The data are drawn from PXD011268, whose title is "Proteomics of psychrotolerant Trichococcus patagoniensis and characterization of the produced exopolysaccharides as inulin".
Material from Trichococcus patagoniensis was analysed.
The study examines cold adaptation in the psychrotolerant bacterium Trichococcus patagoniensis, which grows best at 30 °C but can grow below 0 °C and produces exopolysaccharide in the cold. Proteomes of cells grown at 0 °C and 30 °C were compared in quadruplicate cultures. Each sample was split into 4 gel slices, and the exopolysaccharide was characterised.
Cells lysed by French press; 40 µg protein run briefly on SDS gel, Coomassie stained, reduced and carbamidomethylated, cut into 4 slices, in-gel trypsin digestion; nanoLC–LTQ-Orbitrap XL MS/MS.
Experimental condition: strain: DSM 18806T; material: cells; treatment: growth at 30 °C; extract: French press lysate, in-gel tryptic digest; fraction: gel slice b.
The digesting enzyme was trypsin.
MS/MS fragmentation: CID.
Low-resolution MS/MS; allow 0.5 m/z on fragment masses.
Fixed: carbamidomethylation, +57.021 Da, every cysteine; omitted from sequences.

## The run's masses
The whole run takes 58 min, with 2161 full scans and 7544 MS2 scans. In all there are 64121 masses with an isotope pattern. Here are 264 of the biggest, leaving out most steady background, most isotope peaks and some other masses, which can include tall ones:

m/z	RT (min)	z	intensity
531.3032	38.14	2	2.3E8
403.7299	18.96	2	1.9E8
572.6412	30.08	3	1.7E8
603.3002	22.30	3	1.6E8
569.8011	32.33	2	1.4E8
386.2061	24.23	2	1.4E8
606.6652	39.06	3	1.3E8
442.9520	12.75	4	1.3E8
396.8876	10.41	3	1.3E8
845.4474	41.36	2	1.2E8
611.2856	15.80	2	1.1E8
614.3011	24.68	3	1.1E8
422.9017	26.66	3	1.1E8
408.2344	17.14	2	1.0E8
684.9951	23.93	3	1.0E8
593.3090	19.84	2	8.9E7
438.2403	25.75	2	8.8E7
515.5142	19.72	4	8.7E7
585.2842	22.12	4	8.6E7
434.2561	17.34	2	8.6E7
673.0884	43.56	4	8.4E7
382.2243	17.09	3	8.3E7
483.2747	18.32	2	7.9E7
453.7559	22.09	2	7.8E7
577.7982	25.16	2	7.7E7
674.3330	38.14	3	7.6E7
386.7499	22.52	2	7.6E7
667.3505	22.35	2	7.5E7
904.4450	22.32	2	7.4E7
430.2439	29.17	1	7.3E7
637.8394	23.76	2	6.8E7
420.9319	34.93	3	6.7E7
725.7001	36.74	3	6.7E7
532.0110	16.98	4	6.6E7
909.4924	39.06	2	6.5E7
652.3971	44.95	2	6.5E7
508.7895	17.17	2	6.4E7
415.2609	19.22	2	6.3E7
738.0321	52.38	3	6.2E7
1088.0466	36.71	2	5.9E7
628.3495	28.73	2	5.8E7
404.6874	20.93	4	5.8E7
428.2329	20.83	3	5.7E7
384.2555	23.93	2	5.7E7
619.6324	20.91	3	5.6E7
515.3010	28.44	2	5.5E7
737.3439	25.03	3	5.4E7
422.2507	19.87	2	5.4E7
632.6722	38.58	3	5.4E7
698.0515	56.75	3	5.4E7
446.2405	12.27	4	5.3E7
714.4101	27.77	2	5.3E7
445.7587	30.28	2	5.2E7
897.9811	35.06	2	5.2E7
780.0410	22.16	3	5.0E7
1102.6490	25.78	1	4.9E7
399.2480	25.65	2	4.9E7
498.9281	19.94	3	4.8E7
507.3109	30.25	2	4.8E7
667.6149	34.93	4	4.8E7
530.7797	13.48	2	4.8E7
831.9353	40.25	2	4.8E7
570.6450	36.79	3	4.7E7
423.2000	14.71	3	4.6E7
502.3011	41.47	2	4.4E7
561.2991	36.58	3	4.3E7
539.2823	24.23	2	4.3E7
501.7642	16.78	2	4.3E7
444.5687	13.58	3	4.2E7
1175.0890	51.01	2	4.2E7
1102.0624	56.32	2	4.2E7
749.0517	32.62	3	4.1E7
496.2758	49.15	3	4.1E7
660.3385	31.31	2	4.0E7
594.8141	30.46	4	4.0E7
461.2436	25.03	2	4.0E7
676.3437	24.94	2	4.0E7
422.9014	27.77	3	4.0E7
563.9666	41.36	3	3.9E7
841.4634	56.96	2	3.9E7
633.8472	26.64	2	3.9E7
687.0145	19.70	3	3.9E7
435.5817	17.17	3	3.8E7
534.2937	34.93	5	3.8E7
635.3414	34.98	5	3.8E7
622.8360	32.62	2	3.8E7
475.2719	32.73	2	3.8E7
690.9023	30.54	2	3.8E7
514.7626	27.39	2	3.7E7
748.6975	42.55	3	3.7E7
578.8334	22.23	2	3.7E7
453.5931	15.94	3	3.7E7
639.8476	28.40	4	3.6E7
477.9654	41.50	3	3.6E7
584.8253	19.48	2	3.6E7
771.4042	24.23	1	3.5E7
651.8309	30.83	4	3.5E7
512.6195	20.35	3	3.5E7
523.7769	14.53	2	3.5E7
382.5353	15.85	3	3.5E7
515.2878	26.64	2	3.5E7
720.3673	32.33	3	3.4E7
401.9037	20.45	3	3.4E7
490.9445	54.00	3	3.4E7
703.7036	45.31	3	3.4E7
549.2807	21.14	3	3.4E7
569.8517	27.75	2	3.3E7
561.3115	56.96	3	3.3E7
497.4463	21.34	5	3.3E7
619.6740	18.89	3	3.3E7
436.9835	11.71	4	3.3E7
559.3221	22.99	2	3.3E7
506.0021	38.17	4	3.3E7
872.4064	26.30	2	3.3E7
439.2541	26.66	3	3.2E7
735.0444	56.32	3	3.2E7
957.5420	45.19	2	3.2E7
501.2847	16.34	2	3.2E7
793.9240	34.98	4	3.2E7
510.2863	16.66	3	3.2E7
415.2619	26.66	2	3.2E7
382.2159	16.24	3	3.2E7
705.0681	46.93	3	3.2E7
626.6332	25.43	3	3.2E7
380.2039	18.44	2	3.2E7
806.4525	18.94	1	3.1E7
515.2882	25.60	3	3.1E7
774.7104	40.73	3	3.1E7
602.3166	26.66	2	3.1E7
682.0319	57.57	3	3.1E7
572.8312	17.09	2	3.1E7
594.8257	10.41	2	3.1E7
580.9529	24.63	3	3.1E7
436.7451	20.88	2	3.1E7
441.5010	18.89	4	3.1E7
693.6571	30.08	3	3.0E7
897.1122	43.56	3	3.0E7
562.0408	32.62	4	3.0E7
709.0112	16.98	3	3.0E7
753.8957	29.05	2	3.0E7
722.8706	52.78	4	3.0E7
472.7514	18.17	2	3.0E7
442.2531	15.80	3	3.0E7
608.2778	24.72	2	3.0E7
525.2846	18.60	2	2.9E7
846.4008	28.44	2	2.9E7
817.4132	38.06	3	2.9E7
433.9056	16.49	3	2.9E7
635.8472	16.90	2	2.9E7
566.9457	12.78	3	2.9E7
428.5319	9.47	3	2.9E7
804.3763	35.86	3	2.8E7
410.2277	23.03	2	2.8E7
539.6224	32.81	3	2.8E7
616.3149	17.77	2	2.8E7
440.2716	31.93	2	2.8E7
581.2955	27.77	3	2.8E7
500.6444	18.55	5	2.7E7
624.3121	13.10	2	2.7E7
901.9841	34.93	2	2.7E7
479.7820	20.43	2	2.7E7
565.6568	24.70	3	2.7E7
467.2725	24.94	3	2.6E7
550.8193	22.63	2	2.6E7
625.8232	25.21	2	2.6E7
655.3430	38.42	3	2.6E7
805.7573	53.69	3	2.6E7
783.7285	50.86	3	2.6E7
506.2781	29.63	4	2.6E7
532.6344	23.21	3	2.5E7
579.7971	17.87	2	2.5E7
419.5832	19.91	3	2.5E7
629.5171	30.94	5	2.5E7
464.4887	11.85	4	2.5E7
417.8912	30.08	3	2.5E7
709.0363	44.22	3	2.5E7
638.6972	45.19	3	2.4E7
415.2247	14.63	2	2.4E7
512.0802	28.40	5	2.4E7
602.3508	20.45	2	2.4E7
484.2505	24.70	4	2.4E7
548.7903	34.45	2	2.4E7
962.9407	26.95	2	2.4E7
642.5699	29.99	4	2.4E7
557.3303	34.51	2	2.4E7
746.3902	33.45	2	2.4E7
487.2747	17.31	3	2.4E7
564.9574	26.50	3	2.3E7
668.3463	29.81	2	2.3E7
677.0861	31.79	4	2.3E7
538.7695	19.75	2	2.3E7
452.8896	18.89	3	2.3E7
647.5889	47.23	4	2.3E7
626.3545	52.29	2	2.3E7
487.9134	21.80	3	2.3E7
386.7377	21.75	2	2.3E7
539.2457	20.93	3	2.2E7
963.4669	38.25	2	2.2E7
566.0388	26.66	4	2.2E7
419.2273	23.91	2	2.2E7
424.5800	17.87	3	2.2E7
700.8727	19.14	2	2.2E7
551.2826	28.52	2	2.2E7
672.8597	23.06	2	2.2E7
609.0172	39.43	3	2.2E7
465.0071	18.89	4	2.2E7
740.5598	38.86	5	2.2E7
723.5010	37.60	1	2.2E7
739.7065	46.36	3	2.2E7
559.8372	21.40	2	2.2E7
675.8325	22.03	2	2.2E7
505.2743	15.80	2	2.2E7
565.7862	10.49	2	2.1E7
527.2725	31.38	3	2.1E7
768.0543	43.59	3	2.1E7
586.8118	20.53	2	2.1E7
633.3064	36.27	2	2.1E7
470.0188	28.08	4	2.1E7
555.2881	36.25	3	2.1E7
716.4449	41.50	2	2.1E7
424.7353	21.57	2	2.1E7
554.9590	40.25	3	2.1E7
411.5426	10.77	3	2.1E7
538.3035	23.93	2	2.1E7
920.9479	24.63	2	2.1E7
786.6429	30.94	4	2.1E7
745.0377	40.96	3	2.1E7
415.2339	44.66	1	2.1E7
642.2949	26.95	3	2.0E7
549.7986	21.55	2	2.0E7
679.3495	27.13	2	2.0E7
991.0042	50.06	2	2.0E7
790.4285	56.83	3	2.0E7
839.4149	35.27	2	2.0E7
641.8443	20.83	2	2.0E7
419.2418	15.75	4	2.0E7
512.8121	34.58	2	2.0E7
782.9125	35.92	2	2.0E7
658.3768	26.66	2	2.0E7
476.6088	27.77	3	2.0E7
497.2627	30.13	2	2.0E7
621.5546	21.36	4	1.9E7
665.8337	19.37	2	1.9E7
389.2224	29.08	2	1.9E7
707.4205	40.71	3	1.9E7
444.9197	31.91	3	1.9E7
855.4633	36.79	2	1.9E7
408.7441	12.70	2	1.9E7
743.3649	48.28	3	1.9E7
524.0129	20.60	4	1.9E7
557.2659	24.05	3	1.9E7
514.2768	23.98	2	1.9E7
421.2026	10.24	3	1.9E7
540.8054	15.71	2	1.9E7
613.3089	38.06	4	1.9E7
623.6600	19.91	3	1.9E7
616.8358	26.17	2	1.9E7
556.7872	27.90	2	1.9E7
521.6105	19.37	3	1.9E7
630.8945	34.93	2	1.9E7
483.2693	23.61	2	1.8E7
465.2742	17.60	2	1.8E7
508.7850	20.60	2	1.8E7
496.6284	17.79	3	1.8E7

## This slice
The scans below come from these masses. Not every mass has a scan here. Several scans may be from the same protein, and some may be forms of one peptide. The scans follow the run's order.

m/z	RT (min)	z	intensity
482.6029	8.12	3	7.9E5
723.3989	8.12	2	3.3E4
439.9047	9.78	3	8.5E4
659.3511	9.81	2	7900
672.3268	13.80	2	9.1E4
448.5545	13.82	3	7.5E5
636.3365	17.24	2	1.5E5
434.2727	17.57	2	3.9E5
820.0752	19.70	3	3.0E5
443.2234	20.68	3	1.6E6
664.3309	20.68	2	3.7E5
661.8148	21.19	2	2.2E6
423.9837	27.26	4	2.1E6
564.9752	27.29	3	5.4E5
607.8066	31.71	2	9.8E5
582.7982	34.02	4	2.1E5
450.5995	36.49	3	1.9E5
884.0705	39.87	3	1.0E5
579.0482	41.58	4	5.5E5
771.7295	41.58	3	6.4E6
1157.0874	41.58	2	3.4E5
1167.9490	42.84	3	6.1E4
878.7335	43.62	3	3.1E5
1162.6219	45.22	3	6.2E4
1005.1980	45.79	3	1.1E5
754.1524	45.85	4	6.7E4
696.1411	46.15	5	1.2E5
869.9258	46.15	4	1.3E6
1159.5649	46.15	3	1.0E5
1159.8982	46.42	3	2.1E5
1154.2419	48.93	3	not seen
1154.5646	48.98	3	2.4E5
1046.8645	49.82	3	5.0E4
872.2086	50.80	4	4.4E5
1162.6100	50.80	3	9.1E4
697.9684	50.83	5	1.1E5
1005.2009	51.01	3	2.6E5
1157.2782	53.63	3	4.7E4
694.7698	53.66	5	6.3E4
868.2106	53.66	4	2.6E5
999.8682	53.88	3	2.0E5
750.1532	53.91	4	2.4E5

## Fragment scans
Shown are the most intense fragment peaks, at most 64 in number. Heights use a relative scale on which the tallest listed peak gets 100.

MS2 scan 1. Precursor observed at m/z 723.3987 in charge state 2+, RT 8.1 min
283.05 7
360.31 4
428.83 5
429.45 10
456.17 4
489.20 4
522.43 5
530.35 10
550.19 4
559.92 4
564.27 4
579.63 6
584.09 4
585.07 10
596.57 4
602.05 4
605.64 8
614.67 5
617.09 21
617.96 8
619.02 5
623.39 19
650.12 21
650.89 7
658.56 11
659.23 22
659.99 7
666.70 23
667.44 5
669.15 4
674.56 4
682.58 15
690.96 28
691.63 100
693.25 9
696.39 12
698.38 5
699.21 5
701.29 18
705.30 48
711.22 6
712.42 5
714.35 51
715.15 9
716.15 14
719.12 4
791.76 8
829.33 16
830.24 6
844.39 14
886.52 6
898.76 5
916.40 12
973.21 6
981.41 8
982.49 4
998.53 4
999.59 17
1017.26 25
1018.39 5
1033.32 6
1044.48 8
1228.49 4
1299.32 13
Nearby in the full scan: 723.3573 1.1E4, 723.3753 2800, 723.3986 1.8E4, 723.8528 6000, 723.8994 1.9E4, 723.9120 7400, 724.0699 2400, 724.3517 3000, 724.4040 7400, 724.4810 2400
Peptide call: ISSNAEKVSTPGKK
Match confidence: 99%
Other contenders: none in contention
From: Nicotinate phosphoribosyltransferase (C8U37_106171, A0A2T5IMK1)
Peak labels:
429.45 → y4+
530.35 → y5+
617.09 → y6+
716.15 → y7+
844.39 → y8+
1044.48 → y10+
623.39 → y12++
666.70 → y13++
602.05 → b6+
829.33 → b8+
916.40 → b9+
1017.26 → b10+
1299.32 → b13+
698.38 → y7-H2O+
699.21 → y7-NH3+
1228.49 → y12-NH3+
456.17 → b5-NH3+
584.09 → b6-H2O+
585.07 → b6-NH3+
999.59 → b10-H2O+
714.35 → p-H2O++
617.96 → y6+ isotope
830.24 → b8+ isotope
1018.39 → b10+ isotope

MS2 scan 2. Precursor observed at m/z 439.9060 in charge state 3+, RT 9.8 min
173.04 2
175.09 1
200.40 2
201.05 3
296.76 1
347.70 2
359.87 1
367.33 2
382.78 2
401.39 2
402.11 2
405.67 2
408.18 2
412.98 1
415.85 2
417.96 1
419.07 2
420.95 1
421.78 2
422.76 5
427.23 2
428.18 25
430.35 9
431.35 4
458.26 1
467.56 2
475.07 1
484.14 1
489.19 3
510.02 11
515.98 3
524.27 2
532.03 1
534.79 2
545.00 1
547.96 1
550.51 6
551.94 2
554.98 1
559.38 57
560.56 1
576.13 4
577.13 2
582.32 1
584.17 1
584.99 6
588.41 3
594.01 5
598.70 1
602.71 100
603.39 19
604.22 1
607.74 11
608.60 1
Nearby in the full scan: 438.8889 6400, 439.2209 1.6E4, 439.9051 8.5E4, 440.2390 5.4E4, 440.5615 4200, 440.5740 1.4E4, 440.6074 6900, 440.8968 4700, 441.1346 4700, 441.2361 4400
Against scan 1, the neutral mass is about 128.09 Da lighter. Moved by the same mass, divided by the ion's charge: scan 1's y6+ to 489.19 (y5+ here), y7+ to 588.41 (y6+ here), y12++ to 559.38 (y11++ here), y13++ to 602.71 (y12++ here).
Peptide call: ISSNAEKVSTPGK
Match confidence: 95%
Other contenders: none in contention
From: Nicotinate phosphoribosyltransferase (C8U37_106171, A0A2T5IMK1)
Peak labels:
489.19 → y5+
588.41 → y6+
515.98 → y10++
559.38 → y11++
602.71 → y12++
201.05 → b2+
173.04 → a2+

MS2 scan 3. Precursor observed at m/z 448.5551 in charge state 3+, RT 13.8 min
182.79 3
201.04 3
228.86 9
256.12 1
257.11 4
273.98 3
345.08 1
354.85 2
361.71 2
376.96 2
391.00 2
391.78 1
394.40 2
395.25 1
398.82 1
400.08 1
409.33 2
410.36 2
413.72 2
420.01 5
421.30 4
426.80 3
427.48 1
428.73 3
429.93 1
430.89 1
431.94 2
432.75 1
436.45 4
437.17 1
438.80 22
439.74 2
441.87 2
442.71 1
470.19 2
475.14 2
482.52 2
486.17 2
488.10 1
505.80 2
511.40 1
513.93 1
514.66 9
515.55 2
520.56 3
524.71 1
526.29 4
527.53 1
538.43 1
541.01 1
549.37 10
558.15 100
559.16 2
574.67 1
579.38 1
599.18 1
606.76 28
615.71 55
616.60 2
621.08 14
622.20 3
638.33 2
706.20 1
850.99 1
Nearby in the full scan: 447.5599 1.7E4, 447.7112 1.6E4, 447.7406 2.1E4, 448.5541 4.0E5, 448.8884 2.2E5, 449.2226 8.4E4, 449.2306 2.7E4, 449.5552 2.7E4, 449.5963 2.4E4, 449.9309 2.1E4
Peptide call: LDSGDM[+15.9949]AYISKK
Match confidence: 99%
Other contenders: none in contention
From: Nicotinate phosphoribosyltransferase (C8U37_106171, A0A2T5IMK1)
Peak labels:
428.73 → y7++
486.17 → y8++
514.66 → y9++
558.15 → y10++
615.71 → y11++
228.86 → b2+
257.11 → y2-H2O+
549.37 → y10-H2O++
606.76 → y11-H2O++
470.19 → b5-H2O+
526.29 → b10-H2O++
201.04 → a2+

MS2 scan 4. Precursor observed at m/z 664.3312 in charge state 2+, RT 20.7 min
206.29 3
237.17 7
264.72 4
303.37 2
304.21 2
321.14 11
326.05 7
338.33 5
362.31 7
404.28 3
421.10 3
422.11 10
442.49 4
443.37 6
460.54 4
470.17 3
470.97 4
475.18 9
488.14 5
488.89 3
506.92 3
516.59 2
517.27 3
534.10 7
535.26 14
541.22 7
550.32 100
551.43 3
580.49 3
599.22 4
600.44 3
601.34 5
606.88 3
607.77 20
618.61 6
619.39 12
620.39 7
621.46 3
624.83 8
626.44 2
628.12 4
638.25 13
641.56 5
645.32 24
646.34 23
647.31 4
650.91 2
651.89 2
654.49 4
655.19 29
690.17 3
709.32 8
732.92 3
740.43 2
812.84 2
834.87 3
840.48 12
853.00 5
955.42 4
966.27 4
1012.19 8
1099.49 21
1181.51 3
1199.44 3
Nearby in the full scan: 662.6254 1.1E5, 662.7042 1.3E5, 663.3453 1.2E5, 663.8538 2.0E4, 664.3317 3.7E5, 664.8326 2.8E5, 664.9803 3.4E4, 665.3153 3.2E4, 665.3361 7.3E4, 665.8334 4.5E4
Peptide call: LDSGDMAYISKK
Match confidence: 99%
Other contenders: none in contention
From: Nicotinate phosphoribosyltransferase (C8U37_106171, A0A2T5IMK1)
Peak labels:
362.31 → y3+
475.18 → y4+
638.25 → y5+
709.32 → y6+
840.48 → y7+
955.42 → y8+
1012.19 → y9+
1099.49 → y10+
550.32 → y10++
607.77 → y11++
488.14 → b5+
619.39 → b6+
690.17 → b7+
966.27 → b9+
1181.51 → b11+
470.17 → b5-H2O+
655.19 → p-H2O++

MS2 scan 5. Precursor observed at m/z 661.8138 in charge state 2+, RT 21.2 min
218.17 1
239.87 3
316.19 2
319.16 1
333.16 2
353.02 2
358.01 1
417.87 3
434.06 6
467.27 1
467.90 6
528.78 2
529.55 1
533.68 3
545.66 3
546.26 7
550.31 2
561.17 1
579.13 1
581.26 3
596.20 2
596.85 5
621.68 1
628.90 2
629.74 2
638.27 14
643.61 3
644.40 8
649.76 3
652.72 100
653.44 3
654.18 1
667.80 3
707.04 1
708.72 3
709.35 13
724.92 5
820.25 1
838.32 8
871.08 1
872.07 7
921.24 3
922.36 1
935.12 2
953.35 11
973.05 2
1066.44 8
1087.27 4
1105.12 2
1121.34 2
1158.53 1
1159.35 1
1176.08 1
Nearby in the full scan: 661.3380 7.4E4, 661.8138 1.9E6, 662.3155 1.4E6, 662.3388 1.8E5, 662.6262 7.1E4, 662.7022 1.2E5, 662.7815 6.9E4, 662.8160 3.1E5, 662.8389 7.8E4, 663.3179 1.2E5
Peptide call: QQLDEAGFTDAK
Match confidence: 99%
Other contenders: none in contention
From: Nicotinate phosphoribosyltransferase (C8U37_106171, A0A2T5IMK1)
Peak labels:
333.16 → y3+
434.06 → y4+
581.26 → y5+
638.27 → y6+
709.35 → y7+
838.32 → y8+
953.35 → y9+
1066.44 → y10+
533.68 → y10++
353.02 → b3-NH3+
1087.27 → b10-H2O+
652.72 → p-H2O++

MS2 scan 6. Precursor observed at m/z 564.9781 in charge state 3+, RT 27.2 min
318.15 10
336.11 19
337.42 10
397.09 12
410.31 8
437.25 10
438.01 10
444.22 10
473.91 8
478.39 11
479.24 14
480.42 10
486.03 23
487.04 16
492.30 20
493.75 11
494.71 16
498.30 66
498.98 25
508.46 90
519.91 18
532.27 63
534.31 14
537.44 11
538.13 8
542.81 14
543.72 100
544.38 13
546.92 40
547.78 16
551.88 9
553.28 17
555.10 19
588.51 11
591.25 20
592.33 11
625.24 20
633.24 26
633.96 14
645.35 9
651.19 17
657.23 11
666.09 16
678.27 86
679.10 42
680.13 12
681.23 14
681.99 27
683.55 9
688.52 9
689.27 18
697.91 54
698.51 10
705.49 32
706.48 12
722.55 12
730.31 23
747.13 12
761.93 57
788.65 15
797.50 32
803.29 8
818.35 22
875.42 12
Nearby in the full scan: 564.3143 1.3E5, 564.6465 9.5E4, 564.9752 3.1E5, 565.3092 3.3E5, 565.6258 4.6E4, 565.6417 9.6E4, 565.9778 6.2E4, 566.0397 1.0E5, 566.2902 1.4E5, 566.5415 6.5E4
Peptide call: VAKEM[+15.9949]GDKINFLGVR
Match confidence: 99%
Other contenders: none in contention
From: Nicotinate phosphoribosyltransferase (C8U37_106171, A0A2T5IMK1)
Peak labels:
444.22 → y4+
591.25 → y5+
705.49 → y6+
818.35 → y7+
633.24 → y11++
697.91 → y12++
761.93 → y13++
508.46 → y13+++
797.50 → y14++
532.27 → y14+++
747.13 → b7+
875.42 → b8+
494.71 → b9++
551.88 → b10++
625.24 → b11++
681.99 → b12++
706.48 → y6+ isotope

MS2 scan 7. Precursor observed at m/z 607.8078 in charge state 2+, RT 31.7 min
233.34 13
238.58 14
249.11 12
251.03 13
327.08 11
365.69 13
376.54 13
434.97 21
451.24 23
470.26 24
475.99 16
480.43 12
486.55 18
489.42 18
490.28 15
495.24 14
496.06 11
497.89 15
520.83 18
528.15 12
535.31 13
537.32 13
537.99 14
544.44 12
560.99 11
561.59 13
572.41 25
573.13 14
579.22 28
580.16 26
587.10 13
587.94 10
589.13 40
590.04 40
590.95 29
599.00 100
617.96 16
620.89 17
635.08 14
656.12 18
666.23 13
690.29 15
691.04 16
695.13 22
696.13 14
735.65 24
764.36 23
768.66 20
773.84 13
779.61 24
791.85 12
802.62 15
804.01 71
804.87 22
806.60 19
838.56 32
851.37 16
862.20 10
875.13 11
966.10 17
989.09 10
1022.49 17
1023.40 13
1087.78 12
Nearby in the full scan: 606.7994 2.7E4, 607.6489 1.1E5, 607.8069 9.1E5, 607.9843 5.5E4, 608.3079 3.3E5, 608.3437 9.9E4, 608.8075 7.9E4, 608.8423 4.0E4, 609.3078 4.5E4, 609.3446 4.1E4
Peptide call: FTDTDIAYLR
Match confidence: 90%
Other contenders: none in contention
From: Nicotinate phosphoribosyltransferase (C8U37_106171, A0A2T5IMK1)
Peak labels:
451.24 → y3+
851.37 → y7+
249.11 → b2+
764.36 → b7+
1022.49 → b9-H2O+
599.00 → p-H2O++
1023.40 → b9-H2O+ isotope

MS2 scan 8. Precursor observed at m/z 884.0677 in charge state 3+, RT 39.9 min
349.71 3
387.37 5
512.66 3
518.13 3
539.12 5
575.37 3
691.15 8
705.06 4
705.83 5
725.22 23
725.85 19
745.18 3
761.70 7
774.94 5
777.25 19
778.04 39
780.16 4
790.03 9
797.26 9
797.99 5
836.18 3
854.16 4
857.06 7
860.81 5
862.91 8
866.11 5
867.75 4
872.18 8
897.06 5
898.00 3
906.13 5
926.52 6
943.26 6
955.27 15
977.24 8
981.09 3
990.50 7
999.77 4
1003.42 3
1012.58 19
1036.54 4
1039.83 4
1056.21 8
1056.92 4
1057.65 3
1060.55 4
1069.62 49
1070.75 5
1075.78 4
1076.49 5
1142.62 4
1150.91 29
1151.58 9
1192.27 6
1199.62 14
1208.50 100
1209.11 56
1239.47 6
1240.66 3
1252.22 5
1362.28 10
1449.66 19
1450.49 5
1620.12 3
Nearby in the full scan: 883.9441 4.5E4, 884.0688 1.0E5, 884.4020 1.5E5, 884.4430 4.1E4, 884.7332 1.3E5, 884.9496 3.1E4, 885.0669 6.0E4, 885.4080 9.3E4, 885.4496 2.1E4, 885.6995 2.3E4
Peptide call: SFDYNDDSLALHTDLYQINM[+15.9949]MK
Match confidence: 50%
Other contenders: SFDYNDDSLALHTDLYQINMM[+15.9949]K - 50%
The peaks do not settle the modification site.
From: Nicotinate phosphoribosyltransferase (C8U37_106171, A0A2T5IMK1)
Peak labels, assuming the first:
539.12 → y4+
943.26 → y7+
797.26 → y13++
955.27 → y16++
1012.58 → y17++
1069.62 → y18++
1150.91 → y19++
1208.50 → y20++
1199.62 → y20-H2O++
725.22 → b6-NH3+
1056.21 → b18++ or y8+

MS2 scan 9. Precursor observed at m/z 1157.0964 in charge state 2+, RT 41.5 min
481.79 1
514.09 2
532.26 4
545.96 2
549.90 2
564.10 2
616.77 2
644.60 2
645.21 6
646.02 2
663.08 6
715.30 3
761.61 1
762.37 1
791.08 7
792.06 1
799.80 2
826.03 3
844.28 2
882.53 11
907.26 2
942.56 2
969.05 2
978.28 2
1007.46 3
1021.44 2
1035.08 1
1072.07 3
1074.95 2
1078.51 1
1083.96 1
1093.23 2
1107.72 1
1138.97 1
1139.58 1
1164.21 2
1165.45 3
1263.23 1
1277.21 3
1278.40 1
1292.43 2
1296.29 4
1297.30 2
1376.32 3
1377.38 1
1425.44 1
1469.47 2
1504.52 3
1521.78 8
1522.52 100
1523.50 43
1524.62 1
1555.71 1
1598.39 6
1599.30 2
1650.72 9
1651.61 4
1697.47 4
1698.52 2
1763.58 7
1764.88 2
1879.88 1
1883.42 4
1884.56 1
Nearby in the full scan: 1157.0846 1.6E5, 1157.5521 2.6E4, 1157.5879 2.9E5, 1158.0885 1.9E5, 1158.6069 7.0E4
Peptide call: VATYDLKPEMSAYEVGEALVK
Match confidence: 99%
Other contenders: none in contention
From: 2,3-bisphosphoglycerate-independent phosphoglycerate mutase (gpmI, A0A2T5IN72)
Peak labels:
715.30 → y7+
844.28 → y8+
1007.46 → y9+
1165.45 → y11+
1296.29 → y12+
1522.52 → y14+
1650.72 → y15+
1763.58 → y16+
882.53 → y16++
1072.07 → y19++
663.08 → b6+
791.08 → b7+
1598.39 → b14+
1697.47 → b15+
1883.42 → b17+
1504.52 → y14-H2O+
792.06 → b7+ isotope
1297.30 → y12+ isotope
1523.50 → y14+ isotope
1599.30 → b14+ isotope
1651.61 → y15+ isotope
1698.52 → b15+ isotope
1884.56 → b17+ isotope

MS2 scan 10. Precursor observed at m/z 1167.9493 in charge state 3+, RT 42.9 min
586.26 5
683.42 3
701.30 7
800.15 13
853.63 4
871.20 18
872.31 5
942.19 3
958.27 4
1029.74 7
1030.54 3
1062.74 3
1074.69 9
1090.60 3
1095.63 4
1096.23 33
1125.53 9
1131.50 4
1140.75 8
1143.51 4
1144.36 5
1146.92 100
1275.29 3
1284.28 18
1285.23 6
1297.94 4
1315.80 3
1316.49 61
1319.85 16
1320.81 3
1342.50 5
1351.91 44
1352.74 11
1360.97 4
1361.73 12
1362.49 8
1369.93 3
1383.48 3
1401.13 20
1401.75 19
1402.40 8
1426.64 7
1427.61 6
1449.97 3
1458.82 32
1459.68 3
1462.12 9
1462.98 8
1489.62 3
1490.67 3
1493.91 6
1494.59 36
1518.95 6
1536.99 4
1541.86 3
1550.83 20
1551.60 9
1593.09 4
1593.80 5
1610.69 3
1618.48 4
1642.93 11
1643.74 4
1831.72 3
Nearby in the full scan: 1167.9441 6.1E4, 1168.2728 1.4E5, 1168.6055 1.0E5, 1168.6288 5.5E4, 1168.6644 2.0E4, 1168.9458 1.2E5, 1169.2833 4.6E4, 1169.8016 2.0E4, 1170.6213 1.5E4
Peptide call: TDGKLADVAPTM[+15.9949]LDLLNVEKPAEM[+15.9949]TGESLIVKA
Match confidence: 99%
Other contenders: none in contention
From: 2,3-bisphosphoglycerate-independent phosphoglycerate mutase (gpmI, A0A2T5IN72)
Peak labels:
1361.73 → y13+
1489.62 → y14+
1618.48 → y15+
1831.72 → y17+
1143.51 → y21++
1316.49 → y24++
1351.91 → y25++
1401.13 → y26++
1458.82 → y27++
1494.59 → y28++
1550.83 → y29++
1096.23 → y31+++
586.26 → b6+
701.30 → b7+
800.15 → b8+
871.20 → b9+
1593.09 → b30++
1642.93 → b31++
1426.64 → b14-H2O+
872.31 → b9+ isotope
1427.61 → b14-H2O+ isotope
1490.67 → y14+ isotope

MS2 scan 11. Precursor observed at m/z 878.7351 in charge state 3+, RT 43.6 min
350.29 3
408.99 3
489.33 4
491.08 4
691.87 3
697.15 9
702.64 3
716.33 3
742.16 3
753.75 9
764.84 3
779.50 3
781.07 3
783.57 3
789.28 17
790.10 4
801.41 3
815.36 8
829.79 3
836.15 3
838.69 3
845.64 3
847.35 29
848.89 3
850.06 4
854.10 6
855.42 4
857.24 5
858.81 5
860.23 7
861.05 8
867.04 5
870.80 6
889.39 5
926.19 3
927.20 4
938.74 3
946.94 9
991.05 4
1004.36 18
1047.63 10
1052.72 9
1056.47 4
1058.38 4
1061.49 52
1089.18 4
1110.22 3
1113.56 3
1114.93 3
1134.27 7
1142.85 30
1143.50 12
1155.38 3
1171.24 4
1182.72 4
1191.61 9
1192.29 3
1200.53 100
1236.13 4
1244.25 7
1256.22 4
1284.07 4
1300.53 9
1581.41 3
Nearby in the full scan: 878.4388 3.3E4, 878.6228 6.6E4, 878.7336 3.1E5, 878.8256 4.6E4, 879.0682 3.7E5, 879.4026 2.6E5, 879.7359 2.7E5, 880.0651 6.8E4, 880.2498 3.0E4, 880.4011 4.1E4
Peptide call: SFDYNDDSLALHTDLYQINMMK
Match confidence: 99%
Other contenders: none in contention
From: Nicotinate phosphoribosyltransferase (C8U37_106171, A0A2T5IMK1)
Peak labels:
697.15 → y11++
753.75 → y12++
889.39 → y15++
946.94 → y16++
1004.36 → y17++
1061.49 → y18++
1142.85 → y19++
1200.53 → y20++
350.29 → b3+
742.16 → b6+
857.24 → b7+
1056.47 → b18++
1113.56 → b19++
1052.72 → y18-H2O++
1191.61 → y20-H2O++
1047.63 → b18-H2O++

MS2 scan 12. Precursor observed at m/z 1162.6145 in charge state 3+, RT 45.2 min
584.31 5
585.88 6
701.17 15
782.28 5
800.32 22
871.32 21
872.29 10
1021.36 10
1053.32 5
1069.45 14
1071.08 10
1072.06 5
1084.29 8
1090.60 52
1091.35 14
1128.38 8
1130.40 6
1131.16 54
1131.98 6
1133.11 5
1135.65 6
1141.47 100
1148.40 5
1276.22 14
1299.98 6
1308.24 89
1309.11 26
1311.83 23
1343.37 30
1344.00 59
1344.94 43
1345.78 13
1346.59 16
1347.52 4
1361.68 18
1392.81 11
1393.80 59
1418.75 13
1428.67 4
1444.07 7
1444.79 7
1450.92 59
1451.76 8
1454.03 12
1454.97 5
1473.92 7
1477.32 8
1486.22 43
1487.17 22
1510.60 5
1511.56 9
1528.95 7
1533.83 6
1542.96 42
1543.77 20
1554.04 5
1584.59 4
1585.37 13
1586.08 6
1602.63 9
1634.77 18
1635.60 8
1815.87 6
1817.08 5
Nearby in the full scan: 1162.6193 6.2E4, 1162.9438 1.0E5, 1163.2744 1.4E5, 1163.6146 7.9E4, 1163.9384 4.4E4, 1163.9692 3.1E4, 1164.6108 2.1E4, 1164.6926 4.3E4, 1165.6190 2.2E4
Relative to scan 10, the neutral mass is about 16.00 Da lighter. Recurring here: scan 10's b7+, b8+ and b9+. Shifted by that mass, divided by the ion's charge: scan 10's b30++ to 1585.37, b31++ to 1634.77, y15+ to 1602.63, y17+ to 1815.87, y21++ to 1135.65.
Peptide call: TDGKLADVAPTM[+15.9949]LDLLNVEKPAEMTGESLIVKA
Match confidence: 95%
Other contenders: none in contention
From: 2,3-bisphosphoglycerate-independent phosphoglycerate mutase (gpmI, A0A2T5IN72)
Peak labels:
1602.63 → y15+
1815.87 → y17+
1021.36 → y19++
1135.65 → y21++
1308.24 → y24++
1344.00 → y25++
1450.92 → y27++
1486.22 → y28++
1542.96 → y29++
701.17 → b7+
800.32 → b8+
871.32 → b9+
1069.45 → b11+
1444.79 → b14+
1071.08 → b20++
1428.67 → b27++
1528.95 → b29++
1585.37 → b30++
1634.77 → b31++
1477.32 → y28-H2O++
1533.83 → y29-H2O++
782.28 → b8-H2O+
1276.22 → b24-H2O++
1090.60 → y31+++ or b31+++
872.29 → b9+ isotope

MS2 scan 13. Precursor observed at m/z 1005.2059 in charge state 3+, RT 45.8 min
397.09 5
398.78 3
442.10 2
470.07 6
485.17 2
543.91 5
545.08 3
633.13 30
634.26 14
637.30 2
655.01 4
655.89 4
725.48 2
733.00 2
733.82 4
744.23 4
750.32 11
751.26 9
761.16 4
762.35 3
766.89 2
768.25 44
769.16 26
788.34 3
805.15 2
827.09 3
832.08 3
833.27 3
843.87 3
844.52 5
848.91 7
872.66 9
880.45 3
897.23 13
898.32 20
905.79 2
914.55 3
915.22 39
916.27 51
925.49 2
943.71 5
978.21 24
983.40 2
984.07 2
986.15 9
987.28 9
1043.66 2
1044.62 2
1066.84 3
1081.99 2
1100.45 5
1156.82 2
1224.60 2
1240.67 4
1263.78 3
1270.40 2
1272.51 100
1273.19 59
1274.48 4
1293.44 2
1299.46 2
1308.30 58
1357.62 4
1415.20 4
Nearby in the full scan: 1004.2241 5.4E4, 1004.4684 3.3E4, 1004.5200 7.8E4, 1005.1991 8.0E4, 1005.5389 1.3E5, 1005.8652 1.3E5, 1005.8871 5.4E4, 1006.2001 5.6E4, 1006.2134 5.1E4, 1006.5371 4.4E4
Peptide call: LADVAPTM[+15.9949]LDLLNVEKPAEMTGESLIVK
Match confidence: 90%
Other contenders: none in contention
From: 2,3-bisphosphoglycerate-independent phosphoglycerate mutase (gpmI, A0A2T5IN72)
Peak labels:
986.15 → y18++
1272.51 → y23++
1308.30 → y24++
872.66 → y24+++
1415.20 → y26++

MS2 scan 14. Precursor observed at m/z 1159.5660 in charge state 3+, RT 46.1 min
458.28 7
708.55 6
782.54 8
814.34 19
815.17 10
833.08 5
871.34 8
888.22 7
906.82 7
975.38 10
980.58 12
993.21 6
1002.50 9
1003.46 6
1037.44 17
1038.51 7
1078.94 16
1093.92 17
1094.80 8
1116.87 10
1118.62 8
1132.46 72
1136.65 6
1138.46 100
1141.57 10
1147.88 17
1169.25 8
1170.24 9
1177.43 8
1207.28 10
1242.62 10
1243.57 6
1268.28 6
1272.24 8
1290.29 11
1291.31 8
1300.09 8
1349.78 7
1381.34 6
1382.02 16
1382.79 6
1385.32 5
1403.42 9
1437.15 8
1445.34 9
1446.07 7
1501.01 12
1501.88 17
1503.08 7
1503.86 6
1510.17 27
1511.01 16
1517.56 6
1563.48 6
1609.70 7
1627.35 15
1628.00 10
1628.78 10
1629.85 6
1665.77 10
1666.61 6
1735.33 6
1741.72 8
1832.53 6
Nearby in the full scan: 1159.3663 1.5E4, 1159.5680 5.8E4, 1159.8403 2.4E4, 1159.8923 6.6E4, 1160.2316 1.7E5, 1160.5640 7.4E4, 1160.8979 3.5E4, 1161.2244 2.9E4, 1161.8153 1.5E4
Peptide call: EINDDKYDAIILNFANPDM[+15.9949]VGHSGMLEPTIK
Match confidence: 85%
Other contenders: EINDDKYDAIILNFANPDMVGHSGM[+15.9949]LEPTIK - 15%
The peaks do not settle the modification site.
From: 2,3-bisphosphoglycerate-independent phosphoglycerate mutase (gpmI, A0A2T5IN72)
Peak labels, assuming the first:
458.28 → y4+
888.22 → y8+
975.38 → y9+
1169.25 → y11+
1268.28 → y12+
1627.35 → y15+
814.34 → y15++
1741.72 → y16+
871.34 → y16++
906.82 → y17++
980.58 → y18++
1037.44 → y19++
1093.92 → y20++
1207.28 → y22++
1300.09 → y24++
1382.02 → y25++
1002.50 → y27+++
1078.94 → y29+++
993.21 → b8+
1177.43 → b10+
1290.29 → b11+
1403.42 → b12+
1517.56 → b13+
1510.17 → b27++
1665.77 → b30++
1141.57 → y21-H2O++
1272.24 → b11-H2O+
1385.32 → b12-H2O+
1501.01 → b27-H2O++
1242.62 → y23++ or b22-H2O++
1445.34 → b26++ or y26++
1291.31 → b11+ isotope

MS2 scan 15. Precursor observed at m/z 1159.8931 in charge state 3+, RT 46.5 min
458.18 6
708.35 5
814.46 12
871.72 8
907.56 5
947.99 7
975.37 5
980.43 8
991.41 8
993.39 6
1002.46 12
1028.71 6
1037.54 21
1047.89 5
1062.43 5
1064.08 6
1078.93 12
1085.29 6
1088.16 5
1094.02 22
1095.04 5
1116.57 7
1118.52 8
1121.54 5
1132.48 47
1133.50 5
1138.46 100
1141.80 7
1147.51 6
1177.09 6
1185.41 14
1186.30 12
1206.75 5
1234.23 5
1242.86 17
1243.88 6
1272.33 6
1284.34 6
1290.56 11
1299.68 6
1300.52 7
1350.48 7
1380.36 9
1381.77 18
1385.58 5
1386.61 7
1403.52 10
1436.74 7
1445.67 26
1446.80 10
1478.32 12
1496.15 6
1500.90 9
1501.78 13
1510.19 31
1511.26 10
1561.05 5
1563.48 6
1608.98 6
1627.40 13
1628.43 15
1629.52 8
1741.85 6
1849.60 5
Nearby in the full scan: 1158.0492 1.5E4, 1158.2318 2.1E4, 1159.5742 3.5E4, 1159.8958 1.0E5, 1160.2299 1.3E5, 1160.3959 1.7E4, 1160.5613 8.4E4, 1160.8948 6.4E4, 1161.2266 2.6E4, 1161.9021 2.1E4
Peptide call: EINDDKYDAIILNFANPDMVGHSGM[+15.9949]LEPTIK with an M+1 precursor
Match confidence: 90%
Other contenders: none in contention
From: 2,3-bisphosphoglycerate-independent phosphoglycerate mutase (gpmI, A0A2T5IN72)
Peak labels:
458.18 → y4+
991.41 → y9+
1185.41 → y11+
1284.34 → y12+
708.35 → y13++
1627.40 → y15+
814.46 → y15++
1741.85 → y16+
980.43 → y18++
1037.54 → y19++
1094.02 → y20++
1242.86 → y23++
1381.77 → y25++
1002.46 → y27+++
1078.93 → y29+++
1116.57 → y30+++
993.39 → b8+
1290.56 → b11+
1403.52 → b12+
1849.60 → b16+
1510.19 → b27++
975.37 → b8-H2O+
1385.58 → b12-H2O+
1386.61 → b12-NH3+
1380.36 → b25-H2O++ or b25-NH3++
1445.67 → b26++ or y26++
1186.30 → y11+ isotope
1628.43 → y15+ isotope

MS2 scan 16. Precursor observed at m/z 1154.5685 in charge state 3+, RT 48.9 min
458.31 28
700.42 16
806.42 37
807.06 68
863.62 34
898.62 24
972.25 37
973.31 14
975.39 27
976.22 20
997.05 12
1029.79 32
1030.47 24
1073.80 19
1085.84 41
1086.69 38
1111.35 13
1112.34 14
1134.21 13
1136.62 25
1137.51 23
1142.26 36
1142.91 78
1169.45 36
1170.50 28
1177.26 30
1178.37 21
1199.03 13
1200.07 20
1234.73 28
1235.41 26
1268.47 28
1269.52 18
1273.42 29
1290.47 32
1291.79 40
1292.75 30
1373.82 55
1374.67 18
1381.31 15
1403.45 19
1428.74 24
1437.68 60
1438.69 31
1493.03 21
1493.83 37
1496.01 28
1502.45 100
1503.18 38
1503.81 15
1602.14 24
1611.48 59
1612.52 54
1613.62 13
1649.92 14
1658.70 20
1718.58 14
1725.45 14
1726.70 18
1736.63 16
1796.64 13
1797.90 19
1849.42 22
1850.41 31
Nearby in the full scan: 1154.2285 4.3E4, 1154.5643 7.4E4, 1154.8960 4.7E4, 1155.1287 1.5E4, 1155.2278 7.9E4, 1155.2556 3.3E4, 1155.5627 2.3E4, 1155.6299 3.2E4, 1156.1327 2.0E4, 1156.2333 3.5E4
Peptide call: EINDDKYDAIILNFANPDMVGHSGMLEPTIK with an M+1 precursor
Match confidence: 60%
Other contenders: EIN[+0.9840]DDKYDAIILNFANPDMVGHSGMLEPTIK - 15%; EINDDKYDAIILN[+0.9840]FANPDMVGHSGMLEPTIK - 5%
From: 2,3-bisphosphoglycerate-independent phosphoglycerate mutase (gpmI, A0A2T5IN72)
Peak labels, assuming the first:
458.31 → y4+
975.39 → y9+
1112.34 → y10+
1169.45 → y11+
1268.47 → y12+
1611.48 → y15+
806.42 → y15++
1725.45 → y16+
863.62 → y16++
1796.64 → y17+
898.62 → y17++
972.25 → y18++
1029.79 → y19++
1085.84 → y20++
1142.91 → y21++
1199.03 → y22++
1291.79 → y24++
1373.82 → y25++
997.05 → y27+++
1111.35 → y30+++
1177.26 → b10+
1290.47 → b11+
1403.45 → b12+
1381.31 → b25++
1502.45 → b27++
1273.42 → b11-NH3+
1493.03 → b27-H2O++
700.42 → y6+ or y13++
1234.73 → y23++ or b22-H2O++
1428.74 → b26-H2O++ or y26-H2O++
1437.68 → y26++ or b26++
1170.50 → y11+ isotope
1178.37 → b10+ isotope
1269.52 → y12+ isotope
1612.52 → y15+ isotope

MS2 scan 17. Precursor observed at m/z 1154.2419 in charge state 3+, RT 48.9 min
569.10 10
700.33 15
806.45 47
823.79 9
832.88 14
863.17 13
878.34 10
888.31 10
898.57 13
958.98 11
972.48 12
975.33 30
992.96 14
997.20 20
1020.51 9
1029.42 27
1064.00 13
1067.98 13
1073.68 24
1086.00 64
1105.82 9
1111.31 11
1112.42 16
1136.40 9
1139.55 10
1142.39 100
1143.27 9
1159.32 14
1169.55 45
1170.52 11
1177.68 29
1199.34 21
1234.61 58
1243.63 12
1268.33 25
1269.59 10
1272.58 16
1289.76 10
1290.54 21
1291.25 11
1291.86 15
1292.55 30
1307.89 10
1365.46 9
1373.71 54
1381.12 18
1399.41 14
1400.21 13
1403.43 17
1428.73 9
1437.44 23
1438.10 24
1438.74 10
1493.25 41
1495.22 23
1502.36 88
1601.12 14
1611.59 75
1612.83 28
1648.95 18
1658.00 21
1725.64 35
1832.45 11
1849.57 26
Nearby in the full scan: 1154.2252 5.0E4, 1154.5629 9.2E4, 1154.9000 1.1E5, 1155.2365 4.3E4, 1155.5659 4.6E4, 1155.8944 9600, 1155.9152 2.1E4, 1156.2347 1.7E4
Against scan 14, the neutral mass is about 15.97 Da lighter. The peaks in common include that scan's b11+, b12+, y8+, y9+, y11+ and y12+. Moved by the same mass, divided by the ion's charge: scan 14's b27++ to 1502.36, y15+ to 1611.59, y15++ to 806.45, y16+ to 1725.64, y16++ to 863.17.
Peptide call: EINDDKYDAIILNFANPDMVGHSGMLEPTIK
Match confidence: 99%
Other contenders: none in contention
From: 2,3-bisphosphoglycerate-independent phosphoglycerate mutase (gpmI, A0A2T5IN72)
Peak labels:
700.33 → y6+
888.31 → y8+
975.33 → y9+
1112.42 → y10+
1169.55 → y11+
1268.33 → y12+
1399.41 → y13+
1611.59 → y15+
806.45 → y15++
1725.64 → y16+
863.17 → y16++
972.48 → y18++
1029.42 → y19++
1086.00 → y20++
1142.39 → y21++
1199.34 → y22++
1234.61 → y23++
1292.55 → y24++
1373.71 → y25++
1495.22 → y27++
997.20 → y27+++
1073.68 → y29+++
1111.31 → y30+++
878.34 → b7+
1290.54 → b11+
1403.43 → b12+
832.88 → b14++
1849.57 → b16+
1243.63 → b22++
1381.12 → b25++
1502.36 → b27++
1020.51 → y19-H2O++
1159.32 → b10-H2O+
1493.25 → b27-H2O++
569.10 → b5-H2O+ or y5-H2O+
958.98 → y26+++ or b26+++
1428.73 → b26-H2O++ or y26-H2O++
1437.44 → b26++ or y26++
1170.52 → y11+ isotope

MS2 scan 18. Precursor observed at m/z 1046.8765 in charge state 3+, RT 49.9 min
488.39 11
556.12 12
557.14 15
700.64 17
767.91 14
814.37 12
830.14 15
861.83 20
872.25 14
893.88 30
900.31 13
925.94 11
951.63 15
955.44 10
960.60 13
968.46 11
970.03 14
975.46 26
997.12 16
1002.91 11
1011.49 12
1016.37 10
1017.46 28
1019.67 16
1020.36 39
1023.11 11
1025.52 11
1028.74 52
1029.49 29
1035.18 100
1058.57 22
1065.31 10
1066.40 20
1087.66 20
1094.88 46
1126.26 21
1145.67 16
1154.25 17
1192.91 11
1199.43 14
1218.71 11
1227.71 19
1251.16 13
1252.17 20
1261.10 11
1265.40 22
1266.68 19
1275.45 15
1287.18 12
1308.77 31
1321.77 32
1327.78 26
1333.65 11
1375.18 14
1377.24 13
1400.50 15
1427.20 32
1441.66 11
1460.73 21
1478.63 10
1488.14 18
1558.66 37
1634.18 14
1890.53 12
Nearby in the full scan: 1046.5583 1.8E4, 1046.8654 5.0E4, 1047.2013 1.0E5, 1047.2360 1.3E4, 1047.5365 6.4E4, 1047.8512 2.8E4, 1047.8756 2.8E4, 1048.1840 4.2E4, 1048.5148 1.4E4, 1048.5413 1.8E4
Peptide call: QQLDEAGFTDAKIYASNDLDELTILNLK
Match confidence: 90%
Other contenders: none in contention
From: Nicotinate phosphoribosyltransferase (C8U37_106171, A0A2T5IMK1)
Peak labels:
814.37 → y7+
1058.57 → y9+
1558.66 → y14+
1017.46 → y18++
1199.43 → y21++
1227.71 → y22++
1327.78 → y24++
1441.66 → y26++
975.46 → b18-H2O++
1261.10 → b23-H2O++
1400.50 → y12+ or b13-NH3+

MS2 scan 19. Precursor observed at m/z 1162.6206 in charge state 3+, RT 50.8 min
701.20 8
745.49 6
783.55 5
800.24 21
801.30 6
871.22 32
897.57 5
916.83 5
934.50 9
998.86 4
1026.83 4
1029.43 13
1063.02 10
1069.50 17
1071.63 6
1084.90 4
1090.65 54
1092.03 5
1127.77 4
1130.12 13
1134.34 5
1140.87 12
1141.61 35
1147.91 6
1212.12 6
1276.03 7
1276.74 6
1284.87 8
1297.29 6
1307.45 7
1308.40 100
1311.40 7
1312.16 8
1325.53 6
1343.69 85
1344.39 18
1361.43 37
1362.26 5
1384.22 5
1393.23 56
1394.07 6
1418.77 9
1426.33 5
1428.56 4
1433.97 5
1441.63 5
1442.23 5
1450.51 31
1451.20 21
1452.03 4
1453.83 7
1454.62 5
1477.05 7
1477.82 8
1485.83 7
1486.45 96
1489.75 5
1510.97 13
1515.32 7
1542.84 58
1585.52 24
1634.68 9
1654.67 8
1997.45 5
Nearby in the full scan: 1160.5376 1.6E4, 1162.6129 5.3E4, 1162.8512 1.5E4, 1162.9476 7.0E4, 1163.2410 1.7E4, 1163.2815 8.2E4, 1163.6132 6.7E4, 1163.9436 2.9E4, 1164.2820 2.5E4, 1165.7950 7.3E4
The same precursor as scan 12, but 6 min later. A modification may sit on another residue here, which would move the fragments between the two sites. Recurring here: that scan's b11+, b30++, b31++, y24++, y25++, y27++, y28++ and y29++.
Peptide call: TDGKLADVAPTMLDLLNVEKPAEM[+15.9949]TGESLIVKA
Match confidence: 90%
Other contenders: none in contention
From: 2,3-bisphosphoglycerate-independent phosphoglycerate mutase (gpmI, A0A2T5IN72)
Peak labels:
1361.43 → y13+
1489.75 → y14+
745.49 → y14++
1029.43 → y19++
1308.40 → y24++
1343.69 → y25++
1393.23 → y26++
1450.51 → y27++
1486.45 → y28++
1542.84 → y29++
1071.63 → y30+++
1090.65 → y31+++
701.20 → b7+
800.24 → b8+
871.22 → b9+
1069.50 → b11+
1654.67 → b16+
934.50 → b18++
998.86 → b19++
1063.02 → b20++
1585.52 → b30++
1634.68 → b31++
1344.39 → y13-NH3+
1384.22 → y26-H2O++
1441.63 → y27-H2O++
1276.03 → b24-H2O++
801.30 → b8+ isotope
1362.26 → y13+ isotope

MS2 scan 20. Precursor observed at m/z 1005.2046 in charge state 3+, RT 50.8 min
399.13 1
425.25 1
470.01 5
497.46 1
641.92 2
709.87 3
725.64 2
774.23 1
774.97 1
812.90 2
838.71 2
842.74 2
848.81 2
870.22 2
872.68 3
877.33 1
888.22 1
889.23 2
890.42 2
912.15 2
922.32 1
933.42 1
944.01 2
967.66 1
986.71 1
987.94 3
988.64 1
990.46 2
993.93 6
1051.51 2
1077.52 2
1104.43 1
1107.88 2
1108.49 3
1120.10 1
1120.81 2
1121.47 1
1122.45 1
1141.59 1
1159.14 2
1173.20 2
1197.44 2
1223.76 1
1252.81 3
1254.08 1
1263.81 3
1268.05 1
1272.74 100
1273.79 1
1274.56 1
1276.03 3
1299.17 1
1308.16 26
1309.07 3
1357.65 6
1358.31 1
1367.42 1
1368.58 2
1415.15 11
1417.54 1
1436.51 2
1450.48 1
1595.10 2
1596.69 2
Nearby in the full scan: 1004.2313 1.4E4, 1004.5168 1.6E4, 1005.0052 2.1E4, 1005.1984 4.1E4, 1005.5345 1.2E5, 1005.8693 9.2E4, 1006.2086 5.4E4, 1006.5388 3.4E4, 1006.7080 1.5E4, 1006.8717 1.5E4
Same precursor as scan 13, but 5 min later. A modification may sit on another residue here, which would move the fragments between the two sites. Recurring here: scan 13's y23++, y24++ and y26++.
Peptide call: LADVAPTMLDLLNVEKPAEM[+15.9949]TGESLIVK
Match confidence: 99%
Other contenders: none in contention
From: 2,3-bisphosphoglycerate-independent phosphoglycerate mutase (gpmI, A0A2T5IN72)
Peak labels:
709.87 → y13++
993.93 → y18++
1108.49 → y20++
1272.74 → y23++
848.81 → y23+++
1308.16 → y24++
1357.65 → y25++
1415.15 → y26++
944.01 → y26+++
470.01 → b5+
1263.81 → y23-H2O++

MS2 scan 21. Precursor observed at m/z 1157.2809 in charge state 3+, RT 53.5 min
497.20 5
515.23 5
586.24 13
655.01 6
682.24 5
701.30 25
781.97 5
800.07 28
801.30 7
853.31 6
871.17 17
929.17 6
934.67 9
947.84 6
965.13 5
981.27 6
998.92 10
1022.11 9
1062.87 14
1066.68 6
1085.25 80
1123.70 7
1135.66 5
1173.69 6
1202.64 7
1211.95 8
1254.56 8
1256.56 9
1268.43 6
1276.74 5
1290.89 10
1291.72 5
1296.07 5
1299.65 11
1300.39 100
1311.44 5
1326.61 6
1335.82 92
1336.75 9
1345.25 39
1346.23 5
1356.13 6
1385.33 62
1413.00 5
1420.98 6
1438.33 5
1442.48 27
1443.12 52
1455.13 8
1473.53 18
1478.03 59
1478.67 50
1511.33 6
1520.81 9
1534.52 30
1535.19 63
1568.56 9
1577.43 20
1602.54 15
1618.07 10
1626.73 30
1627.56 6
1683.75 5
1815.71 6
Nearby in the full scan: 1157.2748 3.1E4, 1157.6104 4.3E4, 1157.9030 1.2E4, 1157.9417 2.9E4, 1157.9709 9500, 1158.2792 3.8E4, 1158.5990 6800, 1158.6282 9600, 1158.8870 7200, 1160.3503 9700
Relative to scan 12, this peptide measures about 16.00 Da lighter. The peaks in common include that scan's b7+, b8+, b9+, y15+, y17+ and y21++. Moved by the same mass, divided by the ion's charge: scan 12's b20++ to 1062.87, b29++ to 1520.81, b30++ to 1577.43, b31++ to 1626.73, y24++ to 1300.39.
Peptide call: TDGKLADVAPTMLDLLNVEKPAEMTGESLIVKA
Match confidence: 99%
Other contenders: none in contention
From: 2,3-bisphosphoglycerate-independent phosphoglycerate mutase (gpmI, A0A2T5IN72)
Peak labels:
1345.25 → y13+
1473.53 → y14+
1602.54 → y15+
1815.71 → y17+
965.13 → y18++
1135.66 → y21++
1300.39 → y24++
1335.82 → y25++
1385.33 → y26++
1443.12 → y27++
1478.03 → y28++
1535.19 → y29++
1085.25 → y31+++
515.23 → b5+
586.24 → b6+
701.30 → b7+
800.07 → b8+
871.17 → b9+
934.67 → b18++
998.92 → b19++
1062.87 → b20++
1211.95 → b23++
1356.13 → b26++
1520.81 → b29++
1577.43 → b30++
1626.73 → b31++
1683.75 → y16-H2O+
1290.89 → y24-H2O++
1326.61 → y25-H2O++
853.31 → b9-H2O+
1455.13 → b28-H2O++
1568.56 → b30-NH3++ or b30-H2O++
1346.23 → y13+ isotope

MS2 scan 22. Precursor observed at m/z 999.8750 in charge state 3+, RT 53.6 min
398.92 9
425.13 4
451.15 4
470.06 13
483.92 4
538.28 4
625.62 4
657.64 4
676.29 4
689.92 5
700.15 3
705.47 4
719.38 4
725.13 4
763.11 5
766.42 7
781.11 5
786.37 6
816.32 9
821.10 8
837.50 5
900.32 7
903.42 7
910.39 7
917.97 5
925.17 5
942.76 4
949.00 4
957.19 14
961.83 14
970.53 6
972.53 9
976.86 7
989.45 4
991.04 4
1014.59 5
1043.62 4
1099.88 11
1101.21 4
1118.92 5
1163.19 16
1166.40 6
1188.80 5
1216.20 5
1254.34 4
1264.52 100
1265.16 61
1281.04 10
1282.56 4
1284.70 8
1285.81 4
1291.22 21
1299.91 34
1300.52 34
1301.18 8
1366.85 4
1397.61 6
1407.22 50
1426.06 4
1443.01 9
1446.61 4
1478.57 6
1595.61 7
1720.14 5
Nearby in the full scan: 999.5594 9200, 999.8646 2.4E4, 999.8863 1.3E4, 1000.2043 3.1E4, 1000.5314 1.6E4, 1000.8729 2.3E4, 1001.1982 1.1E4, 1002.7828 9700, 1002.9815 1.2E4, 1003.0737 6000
Relative to scan 20, the neutral mass is about 15.99 Da lighter. Recurring here: scan 20's b5+. Shifted by that mass, divided by the ion's charge: scan 20's y23++ to 1264.52, y24++ to 1299.91, y26++ to 1407.22.
Peptide call: LADVAPTMLDLLNVEKPAEMTGESLIVK
Match confidence: 90%
Other contenders: none in contention
From: 2,3-bisphosphoglycerate-independent phosphoglycerate mutase (gpmI, A0A2T5IN72)
Peak labels:
766.42 → y14++
816.32 → y15++
1043.62 → y19++
1099.88 → y20++
1216.20 → y22++
1264.52 → y23++
1299.91 → y24++
1407.22 → y26++
1443.01 → y27++
398.92 → b4+
470.06 → b5+
1595.61 → b15+
1426.06 → b27++
1291.22 → y24-H2O++

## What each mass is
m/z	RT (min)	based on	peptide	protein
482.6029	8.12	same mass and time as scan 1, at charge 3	ISSNAEKVSTPGKK	Nicotinate phosphoribosyltransferase (A0A2T5IMK1)
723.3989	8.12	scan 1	ISSNAEKVSTPGKK	Nicotinate phosphoribosyltransferase (A0A2T5IMK1)
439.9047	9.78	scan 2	ISSNAEKVSTPGK	Nicotinate phosphoribosyltransferase (A0A2T5IMK1)
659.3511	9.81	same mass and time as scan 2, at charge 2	ISSNAEKVSTPGK	Nicotinate phosphoribosyltransferase (A0A2T5IMK1)
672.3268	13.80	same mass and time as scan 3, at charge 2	LDSGDM[+15.9949]AYISKK	Nicotinate phosphoribosyltransferase (A0A2T5IMK1)
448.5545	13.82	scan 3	LDSGDM[+15.9949]AYISKK	Nicotinate phosphoribosyltransferase (A0A2T5IMK1)
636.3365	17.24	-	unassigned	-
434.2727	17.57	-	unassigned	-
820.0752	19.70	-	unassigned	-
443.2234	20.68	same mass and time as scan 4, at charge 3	LDSGDMAYISKK	Nicotinate phosphoribosyltransferase (A0A2T5IMK1)
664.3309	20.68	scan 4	LDSGDMAYISKK	Nicotinate phosphoribosyltransferase (A0A2T5IMK1)
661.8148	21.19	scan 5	QQLDEAGFTDAK	Nicotinate phosphoribosyltransferase (A0A2T5IMK1)
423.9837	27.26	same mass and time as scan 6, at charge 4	VAKEM[+15.9949]GDKINFLGVR	Nicotinate phosphoribosyltransferase (A0A2T5IMK1)
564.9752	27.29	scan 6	VAKEM[+15.9949]GDKINFLGVR	Nicotinate phosphoribosyltransferase (A0A2T5IMK1)
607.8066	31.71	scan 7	FTDTDIAYLR	Nicotinate phosphoribosyltransferase (A0A2T5IMK1)
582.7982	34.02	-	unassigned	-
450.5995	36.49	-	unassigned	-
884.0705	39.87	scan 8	SFDYNDDSLALHTDLYQINM[+15.9949]MK (site uncertain)	Nicotinate phosphoribosyltransferase (A0A2T5IMK1)
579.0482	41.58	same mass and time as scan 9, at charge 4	VATYDLKPEMSAYEVGEALVK	gpmI
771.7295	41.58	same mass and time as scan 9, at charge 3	VATYDLKPEMSAYEVGEALVK	gpmI
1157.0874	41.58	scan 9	VATYDLKPEMSAYEVGEALVK	gpmI
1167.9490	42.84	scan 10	TDGKLADVAPTM[+15.9949]LDLLNVEKPAEM[+15.9949]TGESLIVKA	gpmI
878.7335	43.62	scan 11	SFDYNDDSLALHTDLYQINMMK	Nicotinate phosphoribosyltransferase (A0A2T5IMK1)
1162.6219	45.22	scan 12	TDGKLADVAPTM[+15.9949]LDLLNVEKPAEMTGESLIVKA	gpmI
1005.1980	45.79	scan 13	LADVAPTM[+15.9949]LDLLNVEKPAEMTGESLIVK	gpmI
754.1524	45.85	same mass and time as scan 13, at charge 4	LADVAPTM[+15.9949]LDLLNVEKPAEMTGESLIVK	gpmI
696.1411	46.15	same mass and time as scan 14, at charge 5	EINDDKYDAIILNFANPDM[+15.9949]VGHSGMLEPTIK (site uncertain)	gpmI
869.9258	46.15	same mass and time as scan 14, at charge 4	EINDDKYDAIILNFANPDM[+15.9949]VGHSGMLEPTIK (site uncertain)	gpmI
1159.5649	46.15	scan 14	EINDDKYDAIILNFANPDM[+15.9949]VGHSGMLEPTIK (site uncertain)	gpmI
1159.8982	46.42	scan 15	EINDDKYDAIILNFANPDMVGHSGM[+15.9949]LEPTIK with an M+1 precursor	gpmI
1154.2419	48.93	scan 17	EINDDKYDAIILNFANPDMVGHSGMLEPTIK	gpmI
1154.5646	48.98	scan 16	EINDDKYDAIILNFANPDMVGHSGMLEPTIK with an M+1 precursor (modification uncertain)	gpmI
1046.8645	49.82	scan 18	QQLDEAGFTDAKIYASNDLDELTILNLK	Nicotinate phosphoribosyltransferase (A0A2T5IMK1)
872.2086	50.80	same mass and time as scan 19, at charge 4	TDGKLADVAPTMLDLLNVEKPAEM[+15.9949]TGESLIVKA	gpmI
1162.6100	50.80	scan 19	TDGKLADVAPTMLDLLNVEKPAEM[+15.9949]TGESLIVKA	gpmI
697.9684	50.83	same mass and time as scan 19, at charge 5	TDGKLADVAPTMLDLLNVEKPAEM[+15.9949]TGESLIVKA	gpmI
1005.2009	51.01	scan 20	LADVAPTMLDLLNVEKPAEM[+15.9949]TGESLIVK	gpmI
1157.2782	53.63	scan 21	TDGKLADVAPTMLDLLNVEKPAEMTGESLIVKA	gpmI
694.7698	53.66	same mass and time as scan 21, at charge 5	TDGKLADVAPTMLDLLNVEKPAEMTGESLIVKA	gpmI
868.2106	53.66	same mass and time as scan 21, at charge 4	TDGKLADVAPTMLDLLNVEKPAEMTGESLIVKA	gpmI
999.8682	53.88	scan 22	LADVAPTMLDLLNVEKPAEMTGESLIVK	gpmI
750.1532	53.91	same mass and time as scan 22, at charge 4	LADVAPTMLDLLNVEKPAEMTGESLIVK	gpmI

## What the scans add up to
- Scans 1, 2, 3, 4, 5, 6, 7, 8, 11 and 18: 8 peptides of Nicotinate phosphoribosyltransferase (C8U37_106171, A0A2T5IMK1). These scans cover residues 2-23, 68-77, 248-274, 277-304 and 350-363 of its 494 residues.
- Scans 9, 10, 12, 13, 14, 15, 16, 17, 19, 20, 21 and 22: 4 peptides of 2,3-bisphosphoglycerate-independent phosphoglycerate mutase (gpmI, A0A2T5IN72). These scans cover residues 363-414 and 478-510 of its 510 residues.